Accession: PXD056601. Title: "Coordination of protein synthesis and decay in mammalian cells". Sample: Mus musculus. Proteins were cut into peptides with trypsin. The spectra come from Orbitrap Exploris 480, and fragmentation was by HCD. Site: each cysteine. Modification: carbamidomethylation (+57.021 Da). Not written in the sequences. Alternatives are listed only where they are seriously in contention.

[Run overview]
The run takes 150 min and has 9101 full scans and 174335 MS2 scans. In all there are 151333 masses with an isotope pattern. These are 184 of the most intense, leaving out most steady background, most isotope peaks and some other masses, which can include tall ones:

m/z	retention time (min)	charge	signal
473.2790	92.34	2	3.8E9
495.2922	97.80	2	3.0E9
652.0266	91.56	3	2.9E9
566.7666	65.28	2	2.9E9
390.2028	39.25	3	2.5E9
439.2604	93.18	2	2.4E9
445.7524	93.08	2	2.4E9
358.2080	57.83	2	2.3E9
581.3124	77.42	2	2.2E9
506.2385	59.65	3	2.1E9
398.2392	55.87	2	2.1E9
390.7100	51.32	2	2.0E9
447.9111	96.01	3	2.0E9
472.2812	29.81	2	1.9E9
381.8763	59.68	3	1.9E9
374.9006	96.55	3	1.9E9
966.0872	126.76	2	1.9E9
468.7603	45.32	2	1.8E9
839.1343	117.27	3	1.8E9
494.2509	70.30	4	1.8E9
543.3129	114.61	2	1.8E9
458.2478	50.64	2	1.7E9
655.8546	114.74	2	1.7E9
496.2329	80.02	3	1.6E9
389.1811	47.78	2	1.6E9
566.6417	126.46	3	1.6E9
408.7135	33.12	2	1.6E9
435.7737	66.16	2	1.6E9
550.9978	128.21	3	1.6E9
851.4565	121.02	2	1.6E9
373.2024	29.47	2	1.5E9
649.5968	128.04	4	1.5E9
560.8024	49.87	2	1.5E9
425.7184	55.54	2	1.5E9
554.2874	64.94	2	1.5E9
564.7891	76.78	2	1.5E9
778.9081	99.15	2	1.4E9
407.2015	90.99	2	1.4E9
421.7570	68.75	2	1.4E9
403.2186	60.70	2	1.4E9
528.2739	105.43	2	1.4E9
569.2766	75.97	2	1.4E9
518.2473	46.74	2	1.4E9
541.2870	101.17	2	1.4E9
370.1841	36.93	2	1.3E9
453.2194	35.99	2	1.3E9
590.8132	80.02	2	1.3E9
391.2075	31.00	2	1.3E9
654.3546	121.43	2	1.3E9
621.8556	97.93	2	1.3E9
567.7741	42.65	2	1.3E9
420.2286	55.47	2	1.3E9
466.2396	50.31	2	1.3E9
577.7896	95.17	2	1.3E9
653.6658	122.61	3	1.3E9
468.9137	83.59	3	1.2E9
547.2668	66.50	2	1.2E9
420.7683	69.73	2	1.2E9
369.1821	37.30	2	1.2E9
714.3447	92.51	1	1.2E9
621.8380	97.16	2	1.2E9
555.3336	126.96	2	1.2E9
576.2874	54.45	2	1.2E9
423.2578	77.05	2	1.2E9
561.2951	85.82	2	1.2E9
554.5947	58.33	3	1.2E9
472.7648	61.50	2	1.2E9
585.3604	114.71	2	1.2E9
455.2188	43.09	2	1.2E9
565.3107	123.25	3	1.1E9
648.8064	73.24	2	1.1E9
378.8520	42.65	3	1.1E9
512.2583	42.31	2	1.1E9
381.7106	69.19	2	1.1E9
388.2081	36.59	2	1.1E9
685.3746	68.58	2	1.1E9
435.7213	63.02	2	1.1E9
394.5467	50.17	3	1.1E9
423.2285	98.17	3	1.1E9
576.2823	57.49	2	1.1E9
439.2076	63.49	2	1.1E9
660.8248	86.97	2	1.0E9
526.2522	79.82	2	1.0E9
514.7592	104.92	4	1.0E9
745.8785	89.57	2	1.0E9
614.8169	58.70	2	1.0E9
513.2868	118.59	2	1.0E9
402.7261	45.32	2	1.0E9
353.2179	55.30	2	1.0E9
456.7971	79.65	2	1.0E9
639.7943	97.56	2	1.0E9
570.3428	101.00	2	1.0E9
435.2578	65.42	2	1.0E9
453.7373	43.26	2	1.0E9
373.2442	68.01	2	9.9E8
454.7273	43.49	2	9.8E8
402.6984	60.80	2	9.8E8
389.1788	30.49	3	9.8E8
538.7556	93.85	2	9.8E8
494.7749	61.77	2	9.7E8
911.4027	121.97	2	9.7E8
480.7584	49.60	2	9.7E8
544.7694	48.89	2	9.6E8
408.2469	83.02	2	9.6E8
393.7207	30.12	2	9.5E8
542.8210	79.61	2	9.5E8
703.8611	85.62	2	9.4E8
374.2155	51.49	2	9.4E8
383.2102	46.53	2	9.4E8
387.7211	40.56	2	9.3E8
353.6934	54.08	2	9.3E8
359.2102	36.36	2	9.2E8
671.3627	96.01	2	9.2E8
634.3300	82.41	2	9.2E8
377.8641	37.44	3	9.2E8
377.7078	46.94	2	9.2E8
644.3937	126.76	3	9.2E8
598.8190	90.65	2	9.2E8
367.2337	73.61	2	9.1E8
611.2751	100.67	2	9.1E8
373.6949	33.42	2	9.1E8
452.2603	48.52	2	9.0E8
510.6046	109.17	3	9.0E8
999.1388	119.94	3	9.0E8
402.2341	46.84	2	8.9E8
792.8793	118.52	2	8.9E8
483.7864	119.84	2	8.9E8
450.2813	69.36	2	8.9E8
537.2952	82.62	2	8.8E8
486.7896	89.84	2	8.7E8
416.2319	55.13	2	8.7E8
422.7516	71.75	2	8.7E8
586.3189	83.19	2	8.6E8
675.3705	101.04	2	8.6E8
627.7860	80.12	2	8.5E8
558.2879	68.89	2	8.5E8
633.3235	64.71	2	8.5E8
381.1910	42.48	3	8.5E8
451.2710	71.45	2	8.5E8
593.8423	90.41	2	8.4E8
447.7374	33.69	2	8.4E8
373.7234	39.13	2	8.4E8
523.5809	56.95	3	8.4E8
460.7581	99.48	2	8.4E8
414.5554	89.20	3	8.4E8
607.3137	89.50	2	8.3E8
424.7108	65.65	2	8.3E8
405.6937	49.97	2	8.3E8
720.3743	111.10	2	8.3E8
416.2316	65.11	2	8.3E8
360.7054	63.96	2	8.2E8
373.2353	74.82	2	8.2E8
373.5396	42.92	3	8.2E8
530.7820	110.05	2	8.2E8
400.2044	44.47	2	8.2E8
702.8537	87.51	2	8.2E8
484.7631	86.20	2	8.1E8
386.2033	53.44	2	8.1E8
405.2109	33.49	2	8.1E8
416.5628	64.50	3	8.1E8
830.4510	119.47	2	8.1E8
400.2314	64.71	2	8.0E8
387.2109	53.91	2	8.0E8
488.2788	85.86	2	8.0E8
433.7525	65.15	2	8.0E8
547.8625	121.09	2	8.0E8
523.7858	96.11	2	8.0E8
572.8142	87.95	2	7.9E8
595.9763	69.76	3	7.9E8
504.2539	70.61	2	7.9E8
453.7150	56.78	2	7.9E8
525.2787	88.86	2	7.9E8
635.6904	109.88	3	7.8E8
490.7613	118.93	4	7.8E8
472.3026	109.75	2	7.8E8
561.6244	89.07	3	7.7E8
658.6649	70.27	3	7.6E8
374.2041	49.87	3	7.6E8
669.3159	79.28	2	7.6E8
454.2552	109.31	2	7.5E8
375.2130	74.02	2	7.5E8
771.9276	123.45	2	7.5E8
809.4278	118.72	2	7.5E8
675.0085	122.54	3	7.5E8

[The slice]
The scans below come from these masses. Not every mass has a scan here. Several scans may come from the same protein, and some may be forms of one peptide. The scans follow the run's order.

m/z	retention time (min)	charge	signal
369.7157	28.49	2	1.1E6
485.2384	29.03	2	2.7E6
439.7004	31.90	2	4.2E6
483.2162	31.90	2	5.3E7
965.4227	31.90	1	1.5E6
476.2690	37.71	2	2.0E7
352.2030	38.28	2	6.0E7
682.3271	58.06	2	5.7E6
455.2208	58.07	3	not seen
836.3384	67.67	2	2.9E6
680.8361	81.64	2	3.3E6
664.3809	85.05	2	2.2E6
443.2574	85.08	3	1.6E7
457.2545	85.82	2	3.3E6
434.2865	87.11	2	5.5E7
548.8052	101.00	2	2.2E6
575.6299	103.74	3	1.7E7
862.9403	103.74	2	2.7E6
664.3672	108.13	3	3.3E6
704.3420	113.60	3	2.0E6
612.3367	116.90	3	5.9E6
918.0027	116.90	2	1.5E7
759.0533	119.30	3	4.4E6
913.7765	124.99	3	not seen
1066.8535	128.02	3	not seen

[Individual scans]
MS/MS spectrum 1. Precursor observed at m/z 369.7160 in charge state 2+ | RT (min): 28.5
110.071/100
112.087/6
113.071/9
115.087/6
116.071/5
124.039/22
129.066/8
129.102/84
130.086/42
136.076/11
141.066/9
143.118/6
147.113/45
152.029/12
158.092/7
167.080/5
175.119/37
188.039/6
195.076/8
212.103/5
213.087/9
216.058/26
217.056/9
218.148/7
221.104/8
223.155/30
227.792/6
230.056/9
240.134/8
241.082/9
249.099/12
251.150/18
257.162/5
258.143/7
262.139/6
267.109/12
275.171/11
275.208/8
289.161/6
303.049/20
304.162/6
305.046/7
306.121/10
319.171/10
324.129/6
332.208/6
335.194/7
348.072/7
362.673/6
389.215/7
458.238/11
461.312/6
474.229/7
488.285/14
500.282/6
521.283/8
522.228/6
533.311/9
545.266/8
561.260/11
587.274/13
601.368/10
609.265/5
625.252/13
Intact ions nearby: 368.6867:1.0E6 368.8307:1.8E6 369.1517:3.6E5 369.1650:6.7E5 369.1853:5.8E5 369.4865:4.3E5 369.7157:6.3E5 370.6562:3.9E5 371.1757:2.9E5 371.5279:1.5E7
Interpreted peaks: y1+ +K at 147.11, y2+ +A at 218.15, y3+ +G at 275.17, y4+ +N at 389.22, y5+ +V at 488.29, y6+ +I at 601.37, b2+ +HI at 251.15, b5+ +VNG at 521.28, y1-H2O+ at 129.10, y1-NH3+ at 130.09, y3-H2O+ at 257.16, y3-NH3+ at 258.14, b3-H2O+ at 332.21, a2+ at 223.16, Imm-H at 110.07
Peptide candidates:
  HIVNGAK 99%
Protein: Protein AATF (Aatf, Q9JKX4)

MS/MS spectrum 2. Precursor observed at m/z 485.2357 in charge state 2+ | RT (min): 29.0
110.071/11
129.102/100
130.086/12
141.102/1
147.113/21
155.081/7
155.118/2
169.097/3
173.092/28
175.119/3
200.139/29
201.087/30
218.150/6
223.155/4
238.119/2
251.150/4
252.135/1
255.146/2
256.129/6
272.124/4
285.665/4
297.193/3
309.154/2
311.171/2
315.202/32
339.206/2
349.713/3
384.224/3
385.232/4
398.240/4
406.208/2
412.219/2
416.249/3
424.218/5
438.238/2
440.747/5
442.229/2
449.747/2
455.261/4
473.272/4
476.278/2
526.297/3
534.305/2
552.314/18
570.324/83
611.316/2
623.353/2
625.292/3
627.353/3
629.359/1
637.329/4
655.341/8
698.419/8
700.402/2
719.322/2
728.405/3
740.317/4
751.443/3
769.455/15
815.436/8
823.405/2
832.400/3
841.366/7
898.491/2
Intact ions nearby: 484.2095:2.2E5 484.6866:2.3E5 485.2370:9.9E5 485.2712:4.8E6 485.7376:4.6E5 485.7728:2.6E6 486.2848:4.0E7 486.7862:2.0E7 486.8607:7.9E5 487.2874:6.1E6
Interpreted peaks: y1+ +K at 147.11, y2+ +A at 218.15, y6+ at 719.32, y7+ +L at 832.40, b2+ +HL at 251.15, y1-H2O+ at 129.10, y1-NH3+ at 130.09, y2-H2O+ at 200.14, a2+ at 223.16, Imm-H at 110.07
Peptide candidates:
  HLEEENAK 90%
Protein: Kinetochore protein NDC80 homolog (Ndc80, Q9D0F1)
Likely co-fragmented peptide: AEAKPGTPAK, 2+, precursor 485.27. Ions: b2+ at 201.09, b3+ at 272.12, y3+ at 315.20, y4+ at 416.25, y5+ at 473.27, y6+ at 570.32, b7+ at 655.34, y7+ at 698.42, y8+ at 769.46

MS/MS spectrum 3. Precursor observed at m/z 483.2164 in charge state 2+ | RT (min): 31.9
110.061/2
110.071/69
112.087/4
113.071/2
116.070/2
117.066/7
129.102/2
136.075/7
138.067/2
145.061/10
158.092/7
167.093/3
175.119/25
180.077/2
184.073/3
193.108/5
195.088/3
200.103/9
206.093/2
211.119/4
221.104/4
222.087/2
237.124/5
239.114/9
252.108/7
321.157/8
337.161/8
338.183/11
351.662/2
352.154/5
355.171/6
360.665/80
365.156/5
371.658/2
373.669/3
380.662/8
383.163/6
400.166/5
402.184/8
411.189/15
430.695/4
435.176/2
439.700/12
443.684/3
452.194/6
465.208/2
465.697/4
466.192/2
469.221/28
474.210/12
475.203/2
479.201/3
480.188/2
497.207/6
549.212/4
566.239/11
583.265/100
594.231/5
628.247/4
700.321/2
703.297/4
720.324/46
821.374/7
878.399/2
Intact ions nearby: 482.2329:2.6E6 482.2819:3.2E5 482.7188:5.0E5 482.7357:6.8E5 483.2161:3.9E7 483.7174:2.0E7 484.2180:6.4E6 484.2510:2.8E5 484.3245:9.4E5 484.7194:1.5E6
Interpreted peaks: y1+ +R at 175.12, y2+ +Y at 338.18, y3+ +M at 469.22, y4+ +N at 583.27, y5+ +H at 720.32, y5++ at 360.67, y6+ +T at 821.37, y6++ at 411.19, y7+ +G at 878.40, y7++ at 439.70, b2+ +SG at 145.06, b4+ +TH at 383.16, b5+ +N at 497.21, b6+ +M at 628.25, y1-NH3+ at 158.09, y2-NH3+ at 321.16, y3-NH3+ at 452.19, y4-NH3+ at 566.24, y5-NH3+ at 703.30, y5-NH3++ at 352.15, y6-H2O++ at 402.18, y7-H2O++ at 430.70, b4-H2O+ at 365.16, b5-H2O+ at 479.20, b5-NH3+ at 480.19, a2+ at 117.07, a4+ at 355.17, parent-H2O++ at 474.21, int. TH-CO at 211.12, int. TH-H2O at 221.10, int. TH at 239.11, int. HN at 252.11, Imm-H at 110.07, Imm-R-NH3 at 112.09, Imm-Y at 136.08
Peptide candidates:
  SGTHNMYR 99%
Protein: Large ribosomal subunit protein eL20 (Rpl18a, P62717)

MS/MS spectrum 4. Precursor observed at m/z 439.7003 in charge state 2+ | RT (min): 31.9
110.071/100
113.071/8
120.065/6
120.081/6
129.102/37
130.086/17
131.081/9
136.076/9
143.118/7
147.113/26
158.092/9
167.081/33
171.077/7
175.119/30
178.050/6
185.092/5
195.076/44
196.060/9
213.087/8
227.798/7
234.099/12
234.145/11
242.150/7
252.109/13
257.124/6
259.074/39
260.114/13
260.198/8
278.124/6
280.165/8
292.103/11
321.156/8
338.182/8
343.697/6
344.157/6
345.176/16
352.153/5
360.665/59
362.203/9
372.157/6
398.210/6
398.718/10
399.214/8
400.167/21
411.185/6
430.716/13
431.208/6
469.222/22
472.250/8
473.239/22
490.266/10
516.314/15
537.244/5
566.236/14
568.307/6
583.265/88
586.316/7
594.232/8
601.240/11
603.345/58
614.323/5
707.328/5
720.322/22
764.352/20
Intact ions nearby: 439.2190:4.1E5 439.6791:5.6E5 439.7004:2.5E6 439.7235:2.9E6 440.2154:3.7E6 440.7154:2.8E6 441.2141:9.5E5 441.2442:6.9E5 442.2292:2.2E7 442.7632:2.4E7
Compared with scan 3, the neutral mass is about 87.03 Da lighter. The two peak together, so the shorter may have broken off the longer in the ion source. The peaks in common include that scan's y1+, y2+, y3+, y4+, y5+, y5++ and y6++.
Interpreted peaks: y1+ +R at 175.12, y2+ +Y at 338.18, y3+ +M at 469.22, y4+ +N at 583.27, y5+ +H at 720.32, y5++ at 360.67, y6++ +T at 411.19, y1-NH3+ at 158.09, y2-NH3+ at 321.16, y4-NH3+ at 566.24, y5-NH3++ at 352.15, b3-H2O+ at 278.12, a2+ at 131.08, Imm-H at 110.07, Imm-Y at 136.08
Peptide candidates:
  GTHNMYR 99%
Protein: Large ribosomal subunit protein eL20 (Rpl18a, P62717)

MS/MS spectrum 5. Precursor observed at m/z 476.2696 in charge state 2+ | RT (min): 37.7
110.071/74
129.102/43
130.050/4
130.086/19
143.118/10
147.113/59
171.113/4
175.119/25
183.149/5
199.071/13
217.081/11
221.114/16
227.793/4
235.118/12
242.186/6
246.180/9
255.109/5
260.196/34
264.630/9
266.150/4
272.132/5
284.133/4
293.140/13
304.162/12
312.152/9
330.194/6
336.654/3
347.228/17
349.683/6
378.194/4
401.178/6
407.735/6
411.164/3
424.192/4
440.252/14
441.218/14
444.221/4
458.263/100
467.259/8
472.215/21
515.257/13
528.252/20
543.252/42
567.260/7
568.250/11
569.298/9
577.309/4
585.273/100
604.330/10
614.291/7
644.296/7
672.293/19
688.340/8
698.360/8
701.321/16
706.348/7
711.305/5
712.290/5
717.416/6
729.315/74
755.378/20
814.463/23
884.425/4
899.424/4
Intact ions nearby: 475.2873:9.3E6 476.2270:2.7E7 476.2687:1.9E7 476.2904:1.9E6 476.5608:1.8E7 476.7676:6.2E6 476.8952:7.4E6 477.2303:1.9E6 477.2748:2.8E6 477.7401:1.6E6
Interpreted peaks: y1+ +K at 147.11, y2+ +V at 246.18, y5+ +TQE at 604.33, y6+ +L at 717.42, y7+ +P at 814.46, y7++ at 407.74, b2+ +HP at 235.12, b5+ +LTQ at 577.31, b6+ +E at 706.35, y1-H2O+ at 129.10, y1-NH3+ at 130.09, b3-H2O+ at 330.19, b6-H2O+ at 688.34, parent-H2O++ at 467.26, int. PLTQ at 440.25, Imm-H at 110.07
Peptide candidates:
  HPLTQEVK 90%
Protein: Small ribosomal subunit protein bS6m (Mrps6, P58064)
Likely co-fragmented peptide: DREAAEGLGSHER, 3+, precursor 476.23. Ions: y1+ at 175.12, y2+ at 304.16, b3+ at 401.18, y3+ at 441.22, b4+ at 472.22, y4+ at 528.25, b5+ at 543.25, y5+ at 585.27, b6+ at 672.29, y6+ at 698.36, b7+ at 729.32, y7+ at 755.38, y8+ at 884.43, b9+ at 899.42

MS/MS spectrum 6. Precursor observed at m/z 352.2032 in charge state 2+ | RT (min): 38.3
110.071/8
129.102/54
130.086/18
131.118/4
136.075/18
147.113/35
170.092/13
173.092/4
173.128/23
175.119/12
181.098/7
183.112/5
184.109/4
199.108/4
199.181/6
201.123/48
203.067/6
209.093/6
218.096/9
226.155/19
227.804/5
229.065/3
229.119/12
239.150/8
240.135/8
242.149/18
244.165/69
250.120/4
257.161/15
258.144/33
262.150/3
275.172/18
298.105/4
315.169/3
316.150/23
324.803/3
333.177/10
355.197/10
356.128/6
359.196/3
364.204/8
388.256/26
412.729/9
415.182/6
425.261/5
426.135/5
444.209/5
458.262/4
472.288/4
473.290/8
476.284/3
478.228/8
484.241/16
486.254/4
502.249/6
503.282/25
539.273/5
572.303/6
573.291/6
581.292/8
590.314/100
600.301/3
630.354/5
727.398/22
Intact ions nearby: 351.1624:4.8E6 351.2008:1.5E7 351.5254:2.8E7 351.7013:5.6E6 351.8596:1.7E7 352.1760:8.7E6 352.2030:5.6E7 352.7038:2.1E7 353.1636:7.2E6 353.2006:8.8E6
Interpreted peaks: y1+ +K at 147.11, y2+ +P at 244.17, y5+ +TSA at 503.28, y6+ +S at 590.31, b2+ +LS at 201.12, y1-H2O+ at 129.10, y1-NH3+ at 130.09, y2-H2O+ at 226.16, y5-NH3+ at 486.25, y6-H2O+ at 572.30, y6-NH3+ at 573.29, b2-H2O+ at 183.11, a2+ at 173.13
Peptide candidates:
  LSTSAPK 50%
  LSADVAK 5%

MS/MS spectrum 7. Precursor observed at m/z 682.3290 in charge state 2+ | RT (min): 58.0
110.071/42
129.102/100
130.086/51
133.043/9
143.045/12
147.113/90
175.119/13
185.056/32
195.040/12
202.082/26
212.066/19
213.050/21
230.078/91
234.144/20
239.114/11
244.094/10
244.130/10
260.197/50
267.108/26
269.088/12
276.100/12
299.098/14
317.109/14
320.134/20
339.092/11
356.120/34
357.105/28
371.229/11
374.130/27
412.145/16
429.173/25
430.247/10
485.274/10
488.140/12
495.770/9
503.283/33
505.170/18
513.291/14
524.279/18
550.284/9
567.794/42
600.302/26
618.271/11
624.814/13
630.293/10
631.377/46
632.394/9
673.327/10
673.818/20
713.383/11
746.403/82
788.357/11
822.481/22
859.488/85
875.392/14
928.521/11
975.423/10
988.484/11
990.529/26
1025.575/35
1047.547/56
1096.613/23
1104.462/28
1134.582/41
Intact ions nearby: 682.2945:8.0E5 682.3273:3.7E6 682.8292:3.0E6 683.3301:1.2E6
Interpreted peaks: y1+ +K at 147.11, y2+ +L at 260.20, y4+ +NE at 503.28, y5+ +K at 631.38, y6+ +D at 746.40, y7+ +I at 859.49, y7++ at 430.25, y8+ +M at 990.53, y8++ at 495.77, y9+ +G at 1047.55, y9++ at 524.28, y10+ +S at 1134.58, y10++ at 567.79, y11++ +N at 624.81, b2+ +DN at 230.08, b3+ +S at 317.11, b4+ +G at 374.13, b5+ +M at 505.17, b9+ at 975.42, b10+ +E at 1104.46, y1-H2O+ at 129.10, y1-NH3+ at 130.09, y3-H2O+ at 371.23, y4-H2O+ at 485.27, b2-H2O+ at 212.07, b2-NH3+ at 213.05, b3-H2O+ at 299.10, b4-H2O+ at 356.12, b4-NH3+ at 357.11, b5-NH3+ at 488.14, a2+ at 202.08, parent-H2O++ at 673.33, parent-NH3++ at 673.82, int. NE at 244.09, int. DK at 244.13, int. SGM at 276.10
Peptide candidates:
  DNSGMIDKNELK 99%
Protein: Programmed cell death protein 6 (Pdcd6, P12815)

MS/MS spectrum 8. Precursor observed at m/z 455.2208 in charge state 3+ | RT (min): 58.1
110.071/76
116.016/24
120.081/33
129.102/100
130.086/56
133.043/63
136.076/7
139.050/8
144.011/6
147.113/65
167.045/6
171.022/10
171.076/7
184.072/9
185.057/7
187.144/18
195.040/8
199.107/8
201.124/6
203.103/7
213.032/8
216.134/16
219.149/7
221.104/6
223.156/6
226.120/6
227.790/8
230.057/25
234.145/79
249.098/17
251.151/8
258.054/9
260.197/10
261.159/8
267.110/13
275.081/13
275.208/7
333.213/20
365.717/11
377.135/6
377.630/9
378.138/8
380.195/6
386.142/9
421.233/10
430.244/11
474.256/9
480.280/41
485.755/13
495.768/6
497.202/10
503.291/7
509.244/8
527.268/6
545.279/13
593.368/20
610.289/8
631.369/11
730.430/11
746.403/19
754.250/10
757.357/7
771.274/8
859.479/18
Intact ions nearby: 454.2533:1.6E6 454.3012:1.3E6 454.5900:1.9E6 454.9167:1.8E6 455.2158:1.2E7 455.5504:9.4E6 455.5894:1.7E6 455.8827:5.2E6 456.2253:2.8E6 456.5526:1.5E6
The same neutral mass as scan 7, in a different charge state and at about the same time. Recurring here: that scan's y1+, y2+, y4+, y5+, y6+, y7+, y7++ and y8++.
Interpreted peaks: y1+ +K at 147.11, y2+ +L at 260.20, y4+ +NE at 503.29, y5+ +K at 631.37, y6+ +D at 746.40, y7+ +I at 859.48, y7++ at 430.24, y8++ +M at 495.77, y1-H2O+ at 129.10, y1-NH3+ at 130.09
Peptide candidates:
  DNSGMIDKNELK 99%
Protein: Programmed cell death protein 6 (Pdcd6, P12815)
Likely co-fragmented peptide: CNTEEHIFVSK, 3+, precursor 455.22. Ions: y2+ at 234.15, b2+ at 275.08, y3+ at 333.21, y4+ at 480.28, y5+ at 593.37, b6+ at 771.27

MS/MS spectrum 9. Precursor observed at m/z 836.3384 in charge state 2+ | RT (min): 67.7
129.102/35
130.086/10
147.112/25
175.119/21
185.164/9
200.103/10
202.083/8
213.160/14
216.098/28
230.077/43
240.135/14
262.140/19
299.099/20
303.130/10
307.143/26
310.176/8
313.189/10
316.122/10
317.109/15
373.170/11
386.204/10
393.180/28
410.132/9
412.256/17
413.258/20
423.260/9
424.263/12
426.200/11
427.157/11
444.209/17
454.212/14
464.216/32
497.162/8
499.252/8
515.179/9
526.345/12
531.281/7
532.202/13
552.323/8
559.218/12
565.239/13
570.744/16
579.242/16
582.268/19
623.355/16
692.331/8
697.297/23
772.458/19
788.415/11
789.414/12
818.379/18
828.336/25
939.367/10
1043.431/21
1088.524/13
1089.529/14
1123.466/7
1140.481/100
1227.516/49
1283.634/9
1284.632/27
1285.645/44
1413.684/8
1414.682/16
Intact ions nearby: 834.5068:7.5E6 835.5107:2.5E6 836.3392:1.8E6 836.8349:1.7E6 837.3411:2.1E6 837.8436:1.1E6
Interpreted peaks: y1+ +K at 147.11, y2+ +C at 307.14, y3+ +F at 454.21, y4+ +Q at 582.27, y5+ +D at 697.30, y6+ +M at 828.34, y8+ +SQ at 1043.43, y9+ +P at 1140.48, y9++ at 570.74, y10+ +S at 1227.52, b2+ +DN at 230.08, b3+ +S at 317.11, b5+ +QS at 532.20, y1-H2O+ at 129.10, y1-NH3+ at 130.09, y4-NH3+ at 565.24, y7-NH3+ at 939.37, b3-H2O+ at 299.10, b4-H2O+ at 427.16, b5-NH3+ at 515.18, a2+ at 202.08, int. SQ at 216.10, int. SQS at 303.13, int. PSQMD at 559.22
Peptide candidates:
  DNSQSPSQMDQFCK 99%
Protein: Ras-related protein Rab-32 (Rab32, Q9CZE3)

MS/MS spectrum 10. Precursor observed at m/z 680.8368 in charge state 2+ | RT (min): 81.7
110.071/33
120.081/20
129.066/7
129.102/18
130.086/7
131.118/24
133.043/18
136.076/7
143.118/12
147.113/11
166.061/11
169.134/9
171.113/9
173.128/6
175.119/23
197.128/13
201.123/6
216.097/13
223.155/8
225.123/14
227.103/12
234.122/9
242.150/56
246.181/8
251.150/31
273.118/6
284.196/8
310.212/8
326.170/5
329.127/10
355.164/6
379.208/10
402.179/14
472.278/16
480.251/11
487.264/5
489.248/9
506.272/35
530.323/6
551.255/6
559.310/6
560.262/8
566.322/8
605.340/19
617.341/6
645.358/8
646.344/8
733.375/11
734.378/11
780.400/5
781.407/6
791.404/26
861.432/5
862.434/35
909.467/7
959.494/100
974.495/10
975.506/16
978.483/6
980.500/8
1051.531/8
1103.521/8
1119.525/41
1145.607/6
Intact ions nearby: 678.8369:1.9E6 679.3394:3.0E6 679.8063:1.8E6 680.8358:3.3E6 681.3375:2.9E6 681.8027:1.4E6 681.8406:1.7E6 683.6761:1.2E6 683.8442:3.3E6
Interpreted peaks: y1+ +R at 175.12, y4+ +PFS at 506.27, y5+ +V at 605.34, y6+ +E at 734.38, y7+ +G at 791.40, y8+ +A at 862.43, y9+ +P at 959.49, y9++ at 480.25, y10+ +C at 1119.53, y10++ at 560.26, b2+ +LQ at 242.15, b3+ +C at 402.18, y4-NH3+ at 489.25, y10-H2O++ at 551.26, b2-NH3+ at 225.12, int. AG at 129.07, int. VP-CO at 169.13, int. VP at 197.13, int. EVP at 326.17, int. CPA at 329.13, Imm-F at 120.08, Imm-C(cam) at 133.04
Peptide candidates:
  LQCPAGEVPFSR 99%
Protein: DENN domain-containing protein 4C (Dennd4c, A6H8H2)

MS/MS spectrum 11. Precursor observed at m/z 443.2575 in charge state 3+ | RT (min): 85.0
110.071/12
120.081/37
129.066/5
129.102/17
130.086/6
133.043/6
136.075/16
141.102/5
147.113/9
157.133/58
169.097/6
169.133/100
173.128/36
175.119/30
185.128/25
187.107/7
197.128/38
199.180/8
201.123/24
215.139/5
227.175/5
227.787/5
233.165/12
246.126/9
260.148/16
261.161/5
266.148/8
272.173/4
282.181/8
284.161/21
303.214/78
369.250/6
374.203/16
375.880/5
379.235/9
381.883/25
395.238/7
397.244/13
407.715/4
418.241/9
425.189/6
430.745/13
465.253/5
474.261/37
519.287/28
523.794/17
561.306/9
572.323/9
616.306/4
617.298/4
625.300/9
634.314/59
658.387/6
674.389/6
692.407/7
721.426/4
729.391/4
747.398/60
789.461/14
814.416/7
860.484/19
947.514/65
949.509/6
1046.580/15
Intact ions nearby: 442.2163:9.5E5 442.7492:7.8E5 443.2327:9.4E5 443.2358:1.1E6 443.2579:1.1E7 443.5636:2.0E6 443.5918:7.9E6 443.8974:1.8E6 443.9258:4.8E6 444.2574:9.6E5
Interpreted peaks: y1+ +R at 175.12, y2+ +K at 303.21, y3+ +D at 418.24, y4+ +T at 519.29, y4++ at 260.15, y5+ +D at 634.31, y6+ +L at 747.40, y6++ at 374.20, y7+ +L at 860.48, y7++ at 430.75, y8+ +S at 947.51, y8++ at 474.26, y9+ +V at 1046.58, y9++ at 523.79, y10++ +P at 572.32, y10+++ at 381.88, b2+ +LA at 185.13, b3+ +P at 282.18, y5-H2O+ at 616.31, y6-H2O+ at 729.39, y8-H2O++ at 465.25, a2+ at 157.13, int. AP-CO at 141.10, int. AP at 169.10, int. PV-CO at 169.13, int. SL-CO at 173.13, int. VS at 187.11, int. PV at 197.13, int. LL-CO at 199.18, int. SL at 201.12, int. LL at 227.18, int. PVS-H2O at 266.15, int. PVS at 284.16, int. PVSL at 397.24
Peptide candidates:
  LAPVSLLDTDKR 99%
Protein: Protein AATF (Aatf, Q9JKX4)

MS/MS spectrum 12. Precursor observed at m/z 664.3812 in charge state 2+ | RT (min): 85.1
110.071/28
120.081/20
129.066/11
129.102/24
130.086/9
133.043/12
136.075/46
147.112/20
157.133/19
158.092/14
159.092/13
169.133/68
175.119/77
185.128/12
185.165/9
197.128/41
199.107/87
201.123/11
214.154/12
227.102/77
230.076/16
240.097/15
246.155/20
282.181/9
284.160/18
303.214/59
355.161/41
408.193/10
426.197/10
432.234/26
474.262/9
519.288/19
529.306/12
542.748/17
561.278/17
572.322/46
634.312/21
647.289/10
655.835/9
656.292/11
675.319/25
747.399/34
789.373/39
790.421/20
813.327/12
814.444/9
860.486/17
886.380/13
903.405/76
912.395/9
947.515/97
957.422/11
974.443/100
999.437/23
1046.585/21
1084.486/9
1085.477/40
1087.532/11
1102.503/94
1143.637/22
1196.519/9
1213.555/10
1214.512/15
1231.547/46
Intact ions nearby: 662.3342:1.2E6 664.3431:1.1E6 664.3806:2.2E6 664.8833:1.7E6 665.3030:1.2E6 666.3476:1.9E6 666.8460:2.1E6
Same neutral mass as scan 11, in a different charge state and at about the same time. The peaks in common include that scan's y4+, y5+, y6+, y7+, y8+, y8++, y9+ and y10++.
Interpreted peaks: y1+ +R at 175.12, y2+ +K at 303.21, y4+ +TD at 519.29, y5+ +D at 634.31, y6+ +L at 747.40, y7+ +L at 860.49, y8+ +S at 947.52, y8++ at 474.26, y9+ +V at 1046.59, y10+ +P at 1143.64, y10++ at 572.32, b2+ +LA at 185.13, b3+ +P at 282.18, y1-NH3+ at 158.09, a2+ at 157.13, int. PVS at 284.16
Peptide candidates:
  LAPVSLLDTDKR 99%
Protein: Protein AATF (Aatf, Q9JKX4)

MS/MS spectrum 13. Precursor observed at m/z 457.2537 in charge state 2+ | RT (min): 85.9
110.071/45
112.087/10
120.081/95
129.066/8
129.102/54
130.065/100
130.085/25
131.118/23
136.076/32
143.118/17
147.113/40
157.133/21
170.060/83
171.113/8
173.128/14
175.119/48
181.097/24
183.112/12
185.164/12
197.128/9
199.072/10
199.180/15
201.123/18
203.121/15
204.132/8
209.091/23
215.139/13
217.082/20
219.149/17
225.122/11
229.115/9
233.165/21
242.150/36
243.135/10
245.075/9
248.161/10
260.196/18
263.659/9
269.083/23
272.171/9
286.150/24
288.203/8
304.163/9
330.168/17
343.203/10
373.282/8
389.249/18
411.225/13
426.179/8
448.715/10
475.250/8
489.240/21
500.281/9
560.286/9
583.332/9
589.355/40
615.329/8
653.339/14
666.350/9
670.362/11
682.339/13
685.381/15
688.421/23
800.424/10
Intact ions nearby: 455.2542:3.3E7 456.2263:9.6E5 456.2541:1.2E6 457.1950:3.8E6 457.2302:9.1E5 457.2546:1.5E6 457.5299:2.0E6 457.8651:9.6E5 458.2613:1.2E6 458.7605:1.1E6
Interpreted peaks: y1+ +K at 147.11, y2+ +T at 248.16, y3+ +Y at 411.23, y6+ +FLE at 800.42, b5+ at 666.35, y1-H2O+ at 129.10, y1-NH3+ at 130.09, a2+ at 233.17, Imm-F at 120.08, Imm-Y at 136.08
Peptide candidates:
  LFLEYTK 75%
  LFELYTK 20%
Protein: Kinetochore protein NDC80 homolog (Ndc80, Q9D0F1), if the peptide is right

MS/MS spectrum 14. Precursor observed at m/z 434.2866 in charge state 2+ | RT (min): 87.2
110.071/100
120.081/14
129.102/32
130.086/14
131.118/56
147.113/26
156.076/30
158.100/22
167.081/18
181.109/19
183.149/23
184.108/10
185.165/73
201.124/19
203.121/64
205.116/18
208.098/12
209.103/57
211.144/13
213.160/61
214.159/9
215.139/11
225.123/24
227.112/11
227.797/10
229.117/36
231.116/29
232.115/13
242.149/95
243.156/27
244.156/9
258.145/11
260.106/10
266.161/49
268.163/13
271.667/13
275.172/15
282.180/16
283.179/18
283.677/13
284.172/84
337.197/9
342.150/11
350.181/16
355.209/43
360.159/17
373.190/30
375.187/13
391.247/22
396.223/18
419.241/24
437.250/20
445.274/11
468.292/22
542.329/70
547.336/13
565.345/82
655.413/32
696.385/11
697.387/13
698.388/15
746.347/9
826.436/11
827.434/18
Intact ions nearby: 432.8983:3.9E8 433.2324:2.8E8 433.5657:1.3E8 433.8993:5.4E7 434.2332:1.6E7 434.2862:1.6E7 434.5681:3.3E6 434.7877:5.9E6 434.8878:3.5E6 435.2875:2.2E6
Interpreted peaks: y1+ +K at 147.11, y2+ +Q at 275.17, y4+ +GL at 445.27, y5+ +P at 542.33, y5++ at 271.67, y6+ +L at 655.41, b2+ +VL at 213.16, y1-H2O+ at 129.10, y1-NH3+ at 130.09, y2-NH3+ at 258.15, a2+ at 185.17
Peptide candidates:
  VLLPGLQK 98%
Protein: Fumarate hydratase, mitochondrial (Fh, P97807)
Likely co-fragmented peptide: LQMVEMPLAHK, 3+, precursor 432.90. Ions: b2+ at 242.15, y2+ at 284.17, y3+ at 355.21, b3+ at 373.19, y4+ at 468.29, y5+ at 565.35, y6+ at 696.39

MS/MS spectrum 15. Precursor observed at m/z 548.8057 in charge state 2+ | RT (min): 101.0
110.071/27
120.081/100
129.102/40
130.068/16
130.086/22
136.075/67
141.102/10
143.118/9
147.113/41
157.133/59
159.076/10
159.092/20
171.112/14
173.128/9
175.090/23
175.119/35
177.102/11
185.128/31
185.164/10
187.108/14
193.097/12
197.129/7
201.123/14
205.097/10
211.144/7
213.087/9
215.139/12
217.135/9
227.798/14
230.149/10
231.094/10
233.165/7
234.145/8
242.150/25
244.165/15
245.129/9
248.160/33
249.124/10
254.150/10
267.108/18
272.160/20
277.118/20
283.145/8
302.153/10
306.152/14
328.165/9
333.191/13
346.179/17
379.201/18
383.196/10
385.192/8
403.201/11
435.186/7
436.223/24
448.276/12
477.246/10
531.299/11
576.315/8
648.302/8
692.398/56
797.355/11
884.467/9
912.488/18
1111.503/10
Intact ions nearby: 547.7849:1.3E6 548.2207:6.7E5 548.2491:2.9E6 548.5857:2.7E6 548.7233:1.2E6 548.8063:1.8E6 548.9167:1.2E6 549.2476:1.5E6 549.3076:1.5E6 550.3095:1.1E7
Interpreted peaks: y1+ +K at 147.11, y2+ +S at 234.15, y4+ +TL at 448.28, y6+ +PF at 692.40, y8+ +GY at 912.49, b2+ +AL at 185.13, b3+ +G at 242.15, y1-H2O+ at 129.10, y1-NH3+ at 130.09, a2+ at 157.13, int. PFT-H2O at 328.17, int. PFT at 346.18, Imm-F at 120.08, Imm-Y at 136.08
Peptide candidates:
  ALGYPFTLSK 99%
Protein: Kinetochore protein NDC80 homolog (Ndc80, Q9D0F1)

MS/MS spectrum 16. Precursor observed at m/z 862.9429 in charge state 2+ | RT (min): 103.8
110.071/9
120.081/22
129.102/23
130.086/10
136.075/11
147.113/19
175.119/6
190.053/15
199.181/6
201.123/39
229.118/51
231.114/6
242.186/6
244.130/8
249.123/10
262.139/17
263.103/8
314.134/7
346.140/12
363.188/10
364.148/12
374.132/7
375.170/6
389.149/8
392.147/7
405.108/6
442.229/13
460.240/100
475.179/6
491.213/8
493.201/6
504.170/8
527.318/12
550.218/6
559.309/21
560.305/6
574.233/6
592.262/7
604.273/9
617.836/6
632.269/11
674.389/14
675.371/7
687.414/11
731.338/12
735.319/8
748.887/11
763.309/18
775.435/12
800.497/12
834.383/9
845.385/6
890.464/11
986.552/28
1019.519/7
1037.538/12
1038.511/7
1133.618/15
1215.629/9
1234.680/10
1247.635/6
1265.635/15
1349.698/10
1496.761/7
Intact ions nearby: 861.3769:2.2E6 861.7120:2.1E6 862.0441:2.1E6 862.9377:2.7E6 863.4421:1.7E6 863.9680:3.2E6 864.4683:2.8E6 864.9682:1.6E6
Interpreted peaks: y1+ +K at 147.11, y2+ +D at 262.14, y3+ +T at 363.19, y4+ +P at 460.24, y5+ +V at 559.31, y7+ +LK at 800.50, y9+ +GE at 986.55, y10+ +F at 1133.62, y11+ +T at 1234.68, y11++ at 617.84, y12+ +D at 1349.70, y13+ +F at 1496.76, y13++ at 748.89, b2+ +VE at 229.12, b4+ +FD at 491.21, b5+ +T at 592.26, b11+ at 1265.64, y1-H2O+ at 129.10, y1-NH3+ at 130.09, y2-H2O+ at 244.13, y4-H2O+ at 442.23, b11-H2O+ at 1247.64, a2+ at 201.12, int. TF-H2O at 231.11, int. LK at 242.19, int. TF at 249.12, int. FD at 263.10, int. PTD at 314.13, int. FDT-H2O at 346.14, int. FDT at 364.15, int. EFD-H2O at 374.13, int. EFD at 392.15, Imm-F at 120.08
Peptide candidates:
  VEFDTFGELKVPTDK 99%
Protein: Fumarate hydratase, mitochondrial (Fh, P97807)

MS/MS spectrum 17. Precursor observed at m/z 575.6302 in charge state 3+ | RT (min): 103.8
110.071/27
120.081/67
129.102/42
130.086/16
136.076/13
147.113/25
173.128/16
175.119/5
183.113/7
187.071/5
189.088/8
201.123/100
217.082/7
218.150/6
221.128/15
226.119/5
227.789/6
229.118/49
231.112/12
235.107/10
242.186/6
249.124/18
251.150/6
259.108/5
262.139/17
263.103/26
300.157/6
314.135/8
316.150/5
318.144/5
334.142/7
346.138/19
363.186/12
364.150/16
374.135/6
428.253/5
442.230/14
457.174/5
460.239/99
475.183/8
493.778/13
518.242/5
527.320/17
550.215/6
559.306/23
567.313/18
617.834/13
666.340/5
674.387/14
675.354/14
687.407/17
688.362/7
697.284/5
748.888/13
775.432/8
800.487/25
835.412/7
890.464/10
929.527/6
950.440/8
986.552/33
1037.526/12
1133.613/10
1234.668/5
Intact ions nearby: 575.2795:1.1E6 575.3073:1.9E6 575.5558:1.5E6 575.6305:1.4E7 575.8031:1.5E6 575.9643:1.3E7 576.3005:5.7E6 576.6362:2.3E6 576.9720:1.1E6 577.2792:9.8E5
Same neutral mass as scan 16, at another charge and at about the same time. Recurring here: scan 16's y4+, y5+, y7+, y9+, y10+, y11+, y11++ and y13++.
Interpreted peaks: y1+ +K at 147.11, y2+ +D at 262.14, y3+ +T at 363.19, y4+ +P at 460.24, y5+ +V at 559.31, y6+ +K at 687.41, y7+ +L at 800.49, y8+ +E at 929.53, y9+ +G at 986.55, y9++ at 493.78, y10+ +F at 1133.61, y10++ at 567.31, y11+ +T at 1234.67, y11++ at 617.83, y12++ +D at 675.35, y13++ +F at 748.89, b2+ +VE at 229.12, y1-H2O+ at 129.10, y1-NH3+ at 130.09, y4-H2O+ at 442.23, y12-H2O++ at 666.34, a2+ at 201.12, int. GE at 187.07, int. DT-CO at 189.09, int. DT at 217.08, int. TF-CO at 221.13, int. TF-H2O at 231.11, int. FD-CO at 235.11, int. LK at 242.19, int. TF at 249.12, int. FD at 263.10, int. GEL at 300.16, int. PTD at 314.14, int. FGE at 334.14, int. FDT-H2O at 346.14, int. FDT at 364.15, int. GELK at 428.25, Imm-F at 120.08
Peptide candidates:
  VEFDTFGELKVPTDK 99%
Protein: Fumarate hydratase, mitochondrial (Fh, P97807)

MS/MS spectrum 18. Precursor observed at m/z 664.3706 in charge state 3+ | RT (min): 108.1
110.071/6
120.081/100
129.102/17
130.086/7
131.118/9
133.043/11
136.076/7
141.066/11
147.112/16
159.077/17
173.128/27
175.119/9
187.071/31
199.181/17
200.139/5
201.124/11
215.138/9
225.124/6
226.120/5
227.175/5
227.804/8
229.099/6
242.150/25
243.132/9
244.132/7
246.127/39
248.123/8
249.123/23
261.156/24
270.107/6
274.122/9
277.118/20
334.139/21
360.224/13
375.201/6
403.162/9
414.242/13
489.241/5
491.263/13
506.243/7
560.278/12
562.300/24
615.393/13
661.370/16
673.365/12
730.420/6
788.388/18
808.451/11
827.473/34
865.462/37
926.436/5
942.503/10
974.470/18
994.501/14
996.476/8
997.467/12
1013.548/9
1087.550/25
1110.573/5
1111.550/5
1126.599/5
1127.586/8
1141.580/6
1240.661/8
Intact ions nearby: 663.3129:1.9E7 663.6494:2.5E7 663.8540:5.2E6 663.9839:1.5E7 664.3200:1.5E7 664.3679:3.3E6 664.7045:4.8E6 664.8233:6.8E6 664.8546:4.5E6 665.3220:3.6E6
Interpreted peaks: y1+ +R at 175.12, y6+ at 615.39, y7+ +D at 730.42, y8+ +P at 827.47, y8++ at 414.24, y9+ +D at 942.50, y10+ +A at 1013.55, y12+ +NL at 1240.66, b2+ +LL at 227.18, a2+ at 199.18
Peptide candidates:
  LLGPDAAINLADPDGALAKR 90%
Protein: Dynactin subunit 2 (Dctn2, Q99KJ8)
Likely co-fragmented peptide: GEFEGFVAMVNK, 2+, precursor 664.32. Ions: y1+ at 147.11, b2+ at 187.07, y2+ at 261.16, b3+ at 334.14, y3+ at 360.22, y4+ at 491.26, y5+ at 562.30, y6+ at 661.37, y8+ at 865.46, y9+ at 994.50

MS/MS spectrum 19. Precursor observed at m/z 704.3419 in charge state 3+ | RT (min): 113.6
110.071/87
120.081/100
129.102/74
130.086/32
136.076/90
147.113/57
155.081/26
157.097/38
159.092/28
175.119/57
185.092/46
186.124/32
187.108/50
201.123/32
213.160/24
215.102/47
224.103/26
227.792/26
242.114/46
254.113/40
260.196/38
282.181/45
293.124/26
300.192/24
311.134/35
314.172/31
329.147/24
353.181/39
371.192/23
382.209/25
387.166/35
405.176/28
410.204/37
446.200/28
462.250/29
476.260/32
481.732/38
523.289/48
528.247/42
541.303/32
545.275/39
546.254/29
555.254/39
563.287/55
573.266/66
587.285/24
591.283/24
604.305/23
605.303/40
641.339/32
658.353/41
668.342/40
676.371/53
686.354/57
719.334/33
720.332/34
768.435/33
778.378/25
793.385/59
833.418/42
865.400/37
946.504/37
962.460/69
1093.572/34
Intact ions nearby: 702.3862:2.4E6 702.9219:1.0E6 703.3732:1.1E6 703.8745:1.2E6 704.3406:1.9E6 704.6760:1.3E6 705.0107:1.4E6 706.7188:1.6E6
Interpreted peaks: y1+ +K at 147.11, y2+ +L at 260.20, y4+ +SD at 462.25, y7+ +ANM at 778.38, y8+ +S at 865.40, y9+ +P at 962.46, y9++ at 481.73, b6+ at 793.39, y1-H2O+ at 129.10, y1-NH3+ at 130.09, Imm-Y at 136.08, Imm-W at 159.09
Peptide candidates:
  KDWYSILGADPSANMSDLK 90%
Protein: DnaJ homolog subfamily C member 24 (Dnajc24, Q91ZF0)

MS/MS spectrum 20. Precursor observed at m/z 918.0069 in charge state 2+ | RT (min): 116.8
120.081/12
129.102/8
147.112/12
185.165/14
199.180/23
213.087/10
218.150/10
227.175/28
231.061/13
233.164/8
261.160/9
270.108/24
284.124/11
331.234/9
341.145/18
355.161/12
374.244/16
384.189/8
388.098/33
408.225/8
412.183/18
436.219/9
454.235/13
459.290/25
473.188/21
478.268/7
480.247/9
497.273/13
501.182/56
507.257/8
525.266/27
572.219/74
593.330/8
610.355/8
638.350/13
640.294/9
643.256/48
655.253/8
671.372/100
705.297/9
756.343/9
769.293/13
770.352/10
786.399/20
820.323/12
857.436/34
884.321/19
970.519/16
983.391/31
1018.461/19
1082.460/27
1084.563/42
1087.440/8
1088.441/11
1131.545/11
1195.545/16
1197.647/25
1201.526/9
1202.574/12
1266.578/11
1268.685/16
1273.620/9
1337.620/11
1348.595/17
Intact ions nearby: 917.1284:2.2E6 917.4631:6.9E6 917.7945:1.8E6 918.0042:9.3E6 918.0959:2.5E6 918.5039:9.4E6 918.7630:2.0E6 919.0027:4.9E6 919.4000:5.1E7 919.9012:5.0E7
Compared with scan 18, the neutral mass is about 156.09 Da lighter. Recurring here: that scan's b2+. Moved by the same mass: that scan's y6+ to 459.29 (y5+ here), y8+ to 671.37 (y7+ here), y9+ to 786.40 (y8+ here), y12+ to 1084.56 (y11+ here).
Interpreted peaks: y1+ +K at 147.11, y2+ +A at 218.15, y3+ +L at 331.23, y5+ +GA at 459.29, y7+ +PD at 671.37, y8+ +D at 786.40, y9+ +A at 857.44, y10+ +L at 970.52, y11+ +N at 1084.56, y12+ +I at 1197.65, y13+ +A at 1268.69, b2+ +LL at 227.18, b7+ at 638.35, y1-H2O+ at 129.10, b5-H2O+ at 478.27, a2+ at 199.18, a7+ at 610.36, int. GPD at 270.11, int. PDA at 284.12, int. GPDA at 341.15, int. PDAA at 355.16, int. PDGALA at 525.27
Peptide candidates:
  LLGPDAAINLADPDGALAK 90%
Protein: Dynactin subunit 2 (Dctn2, Q99KJ8)

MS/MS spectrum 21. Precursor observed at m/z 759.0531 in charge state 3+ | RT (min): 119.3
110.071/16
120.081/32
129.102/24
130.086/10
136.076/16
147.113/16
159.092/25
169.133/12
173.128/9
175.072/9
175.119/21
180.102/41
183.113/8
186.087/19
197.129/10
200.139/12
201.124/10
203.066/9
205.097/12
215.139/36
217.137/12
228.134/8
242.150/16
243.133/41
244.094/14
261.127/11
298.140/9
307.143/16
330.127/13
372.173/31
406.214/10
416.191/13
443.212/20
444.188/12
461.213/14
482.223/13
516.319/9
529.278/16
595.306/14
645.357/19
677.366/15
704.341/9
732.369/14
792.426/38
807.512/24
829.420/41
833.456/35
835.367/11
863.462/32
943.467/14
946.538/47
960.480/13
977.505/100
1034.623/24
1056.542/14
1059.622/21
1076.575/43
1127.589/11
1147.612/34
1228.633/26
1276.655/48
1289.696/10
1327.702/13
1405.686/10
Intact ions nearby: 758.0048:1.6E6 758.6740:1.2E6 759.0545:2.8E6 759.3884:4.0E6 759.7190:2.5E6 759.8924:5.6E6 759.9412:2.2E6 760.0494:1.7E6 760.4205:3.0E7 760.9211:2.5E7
Interpreted peaks: y1+ +K at 147.11, y4+ +GYD at 482.22, y5+ +I at 595.31, y6+ +H at 732.37, y7+ +P at 829.42, y8+ +N at 943.47, y9+ +L at 1056.54, y10+ +A at 1127.59, y11+ +T at 1228.63, y12+ +V at 1327.70, b2+ +LM(ox) at 261.13, b6+ at 704.34, b7+ +M at 835.37, y1-H2O+ at 129.10, y1-NH3+ at 130.09, y7-H2O++ at 406.21, b2-CH4SO+ at 197.13, Imm-H at 110.07, Imm-Y at 136.08
Peptide candidates:
  LM(ox)NESLMLVTALNPHIGYDK 98%
Protein: Fumarate hydratase, mitochondrial (Fh, P97807)

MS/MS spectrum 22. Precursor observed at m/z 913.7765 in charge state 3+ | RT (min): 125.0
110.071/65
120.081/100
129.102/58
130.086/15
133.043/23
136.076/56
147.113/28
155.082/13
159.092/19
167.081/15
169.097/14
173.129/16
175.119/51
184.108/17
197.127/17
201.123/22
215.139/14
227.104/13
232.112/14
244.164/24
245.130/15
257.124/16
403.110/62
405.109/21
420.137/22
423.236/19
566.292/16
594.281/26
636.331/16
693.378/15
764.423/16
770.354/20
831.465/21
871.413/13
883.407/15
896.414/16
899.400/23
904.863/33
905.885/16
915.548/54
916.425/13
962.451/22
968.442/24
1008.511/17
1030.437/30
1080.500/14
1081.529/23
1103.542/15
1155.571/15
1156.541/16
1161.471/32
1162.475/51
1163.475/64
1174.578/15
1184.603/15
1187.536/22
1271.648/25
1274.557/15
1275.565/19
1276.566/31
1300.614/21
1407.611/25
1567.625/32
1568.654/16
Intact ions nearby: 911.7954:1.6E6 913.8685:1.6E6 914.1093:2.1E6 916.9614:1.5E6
Interpreted peaks: y1+ +K at 147.11, y7+ at 968.44, y8+ +L at 1081.53, b5+ at 594.28, b10+ at 1187.54, b11+ +L at 1300.61, y1-H2O+ at 129.10, y1-NH3+ at 130.09, a2+ at 201.12, a5+ at 566.29, Imm-H at 110.07, Imm-F at 120.08, Imm-Y at 136.08
Peptide candidates:
  LDDIHPFYADLMNILYDKDHYK 90%
Protein: GTP-binding protein 4 (Gtpbp4, Q99ME9)

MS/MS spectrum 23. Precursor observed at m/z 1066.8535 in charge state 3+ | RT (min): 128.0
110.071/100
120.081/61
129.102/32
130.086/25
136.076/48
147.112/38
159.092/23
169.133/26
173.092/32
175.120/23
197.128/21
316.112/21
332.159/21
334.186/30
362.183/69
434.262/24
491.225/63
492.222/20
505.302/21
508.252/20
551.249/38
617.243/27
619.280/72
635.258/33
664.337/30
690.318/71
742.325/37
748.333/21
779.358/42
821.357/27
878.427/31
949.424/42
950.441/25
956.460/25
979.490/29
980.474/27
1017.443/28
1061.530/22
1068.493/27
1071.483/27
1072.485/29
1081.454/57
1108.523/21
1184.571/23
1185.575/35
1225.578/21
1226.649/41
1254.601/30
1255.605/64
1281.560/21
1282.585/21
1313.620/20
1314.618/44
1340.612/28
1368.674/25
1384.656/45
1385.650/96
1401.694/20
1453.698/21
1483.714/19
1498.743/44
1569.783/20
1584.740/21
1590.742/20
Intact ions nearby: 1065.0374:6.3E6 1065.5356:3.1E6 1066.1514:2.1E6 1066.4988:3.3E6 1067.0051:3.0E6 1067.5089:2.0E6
Interpreted peaks: y1+ +K at 147.11, y4+ +SSL at 434.26, y5+ +A at 505.30, y11+ at 1225.58, y12+ +D at 1340.61, y13+ +L at 1453.70, y14+ +H at 1590.74, b3+ +(pyro)-QLH at 362.18, b4+ +E at 491.23, b5+ +Q at 619.28, b6+ +A at 690.32, b7+ +M at 821.36, b8+ +Q at 949.42, b11+ +FGQ at 1281.56, y1-H2O+ at 129.10, y1-NH3+ at 130.09, y8-NH3+ at 878.43, a2+ at 197.13, a3+ at 334.19, int. LHEQ at 508.25, Imm-H at 110.07, Imm-F at 120.08
Peptide candidates:
  (pyro)-QLHEQAMQFGQLLTHLDTTQQMMASSLK 99%
Protein: Dynactin subunit 2 (Dctn2, Q99KJ8)
Likely co-fragmented peptide: TAFDEAIAELDTLSEESYK, 2+, precursor 1066.50. Ions: b2+ at 173.09, y6+ at 742.33, y8+ at 956.46, y9+ at 1071.48, y10+ at 1184.57

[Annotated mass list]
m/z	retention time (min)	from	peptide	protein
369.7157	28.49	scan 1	HIVNGAK	Aatf
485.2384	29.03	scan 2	HLEEENAK	Ndc80
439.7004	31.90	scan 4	GTHNMYR	Rpl18a
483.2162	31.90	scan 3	SGTHNMYR	Rpl18a
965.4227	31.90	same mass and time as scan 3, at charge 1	SGTHNMYR	Rpl18a
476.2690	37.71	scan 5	HPLTQEVK	Mrps6
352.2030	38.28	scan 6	LSTSAPK (only a guess)	-
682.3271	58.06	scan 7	DNSGMIDKNELK	Pdcd6
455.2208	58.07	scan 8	DNSGMIDKNELK	Pdcd6
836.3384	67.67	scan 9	DNSQSPSQMDQFCK	Rab32
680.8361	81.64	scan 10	LQCPAGEVPFSR	Dennd4c
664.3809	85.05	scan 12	LAPVSLLDTDKR	Aatf
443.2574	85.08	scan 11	LAPVSLLDTDKR	Aatf
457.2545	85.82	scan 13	LFLEYTK (uncertain)	Ndc80, if the peptide is right
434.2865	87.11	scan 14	VLLPGLQK	Fh
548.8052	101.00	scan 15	ALGYPFTLSK	Ndc80
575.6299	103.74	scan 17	VEFDTFGELKVPTDK	Fh
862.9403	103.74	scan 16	VEFDTFGELKVPTDK	Fh
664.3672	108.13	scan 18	LLGPDAAINLADPDGALAKR	Dctn2
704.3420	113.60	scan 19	KDWYSILGADPSANMSDLK	Dnajc24
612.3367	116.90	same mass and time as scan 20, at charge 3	LLGPDAAINLADPDGALAK	Dctn2
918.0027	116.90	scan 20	LLGPDAAINLADPDGALAK	Dctn2
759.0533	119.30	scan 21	LM(ox)NESLMLVTALNPHIGYDK	Fh
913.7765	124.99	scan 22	LDDIHPFYADLMNILYDKDHYK	Gtpbp4
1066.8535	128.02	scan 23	(pyro)-QLHEQAMQFGQLLTHLDTTQQMMASSLK	Dctn2

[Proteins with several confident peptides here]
- Scans 1, 11 and 12: 2 peptides of Protein AATF (Aatf, Q9JKX4). These scans cover residues 58-69 and 272-278 of its 526 residues.
- Scans 2 and 15: 2 peptides of Kinetochore protein NDC80 homolog (Ndc80, Q9D0F1). These scans cover residues 157-166 and 599-606 of its 642 residues. Scan 13 may belong here too.
- Scans 3 and 4: 2 peptides of Large ribosomal subunit protein eL20 (Rpl18a, P62717). These scans cover residues 88-95 of its 176 residues.
- Scans 14, 16, 17 and 21: 3 peptides of Fumarate hydratase, mitochondrial (Fh, P97807). These scans cover residues 49-63, 203-210 and 445-464 of its 507 residues.
- Scans 18, 20 and 23: 3 peptides of Dynactin subunit 2 (Dctn2, Q99KJ8). These scans cover residues 157-176 and 339-366 of its 402 residues.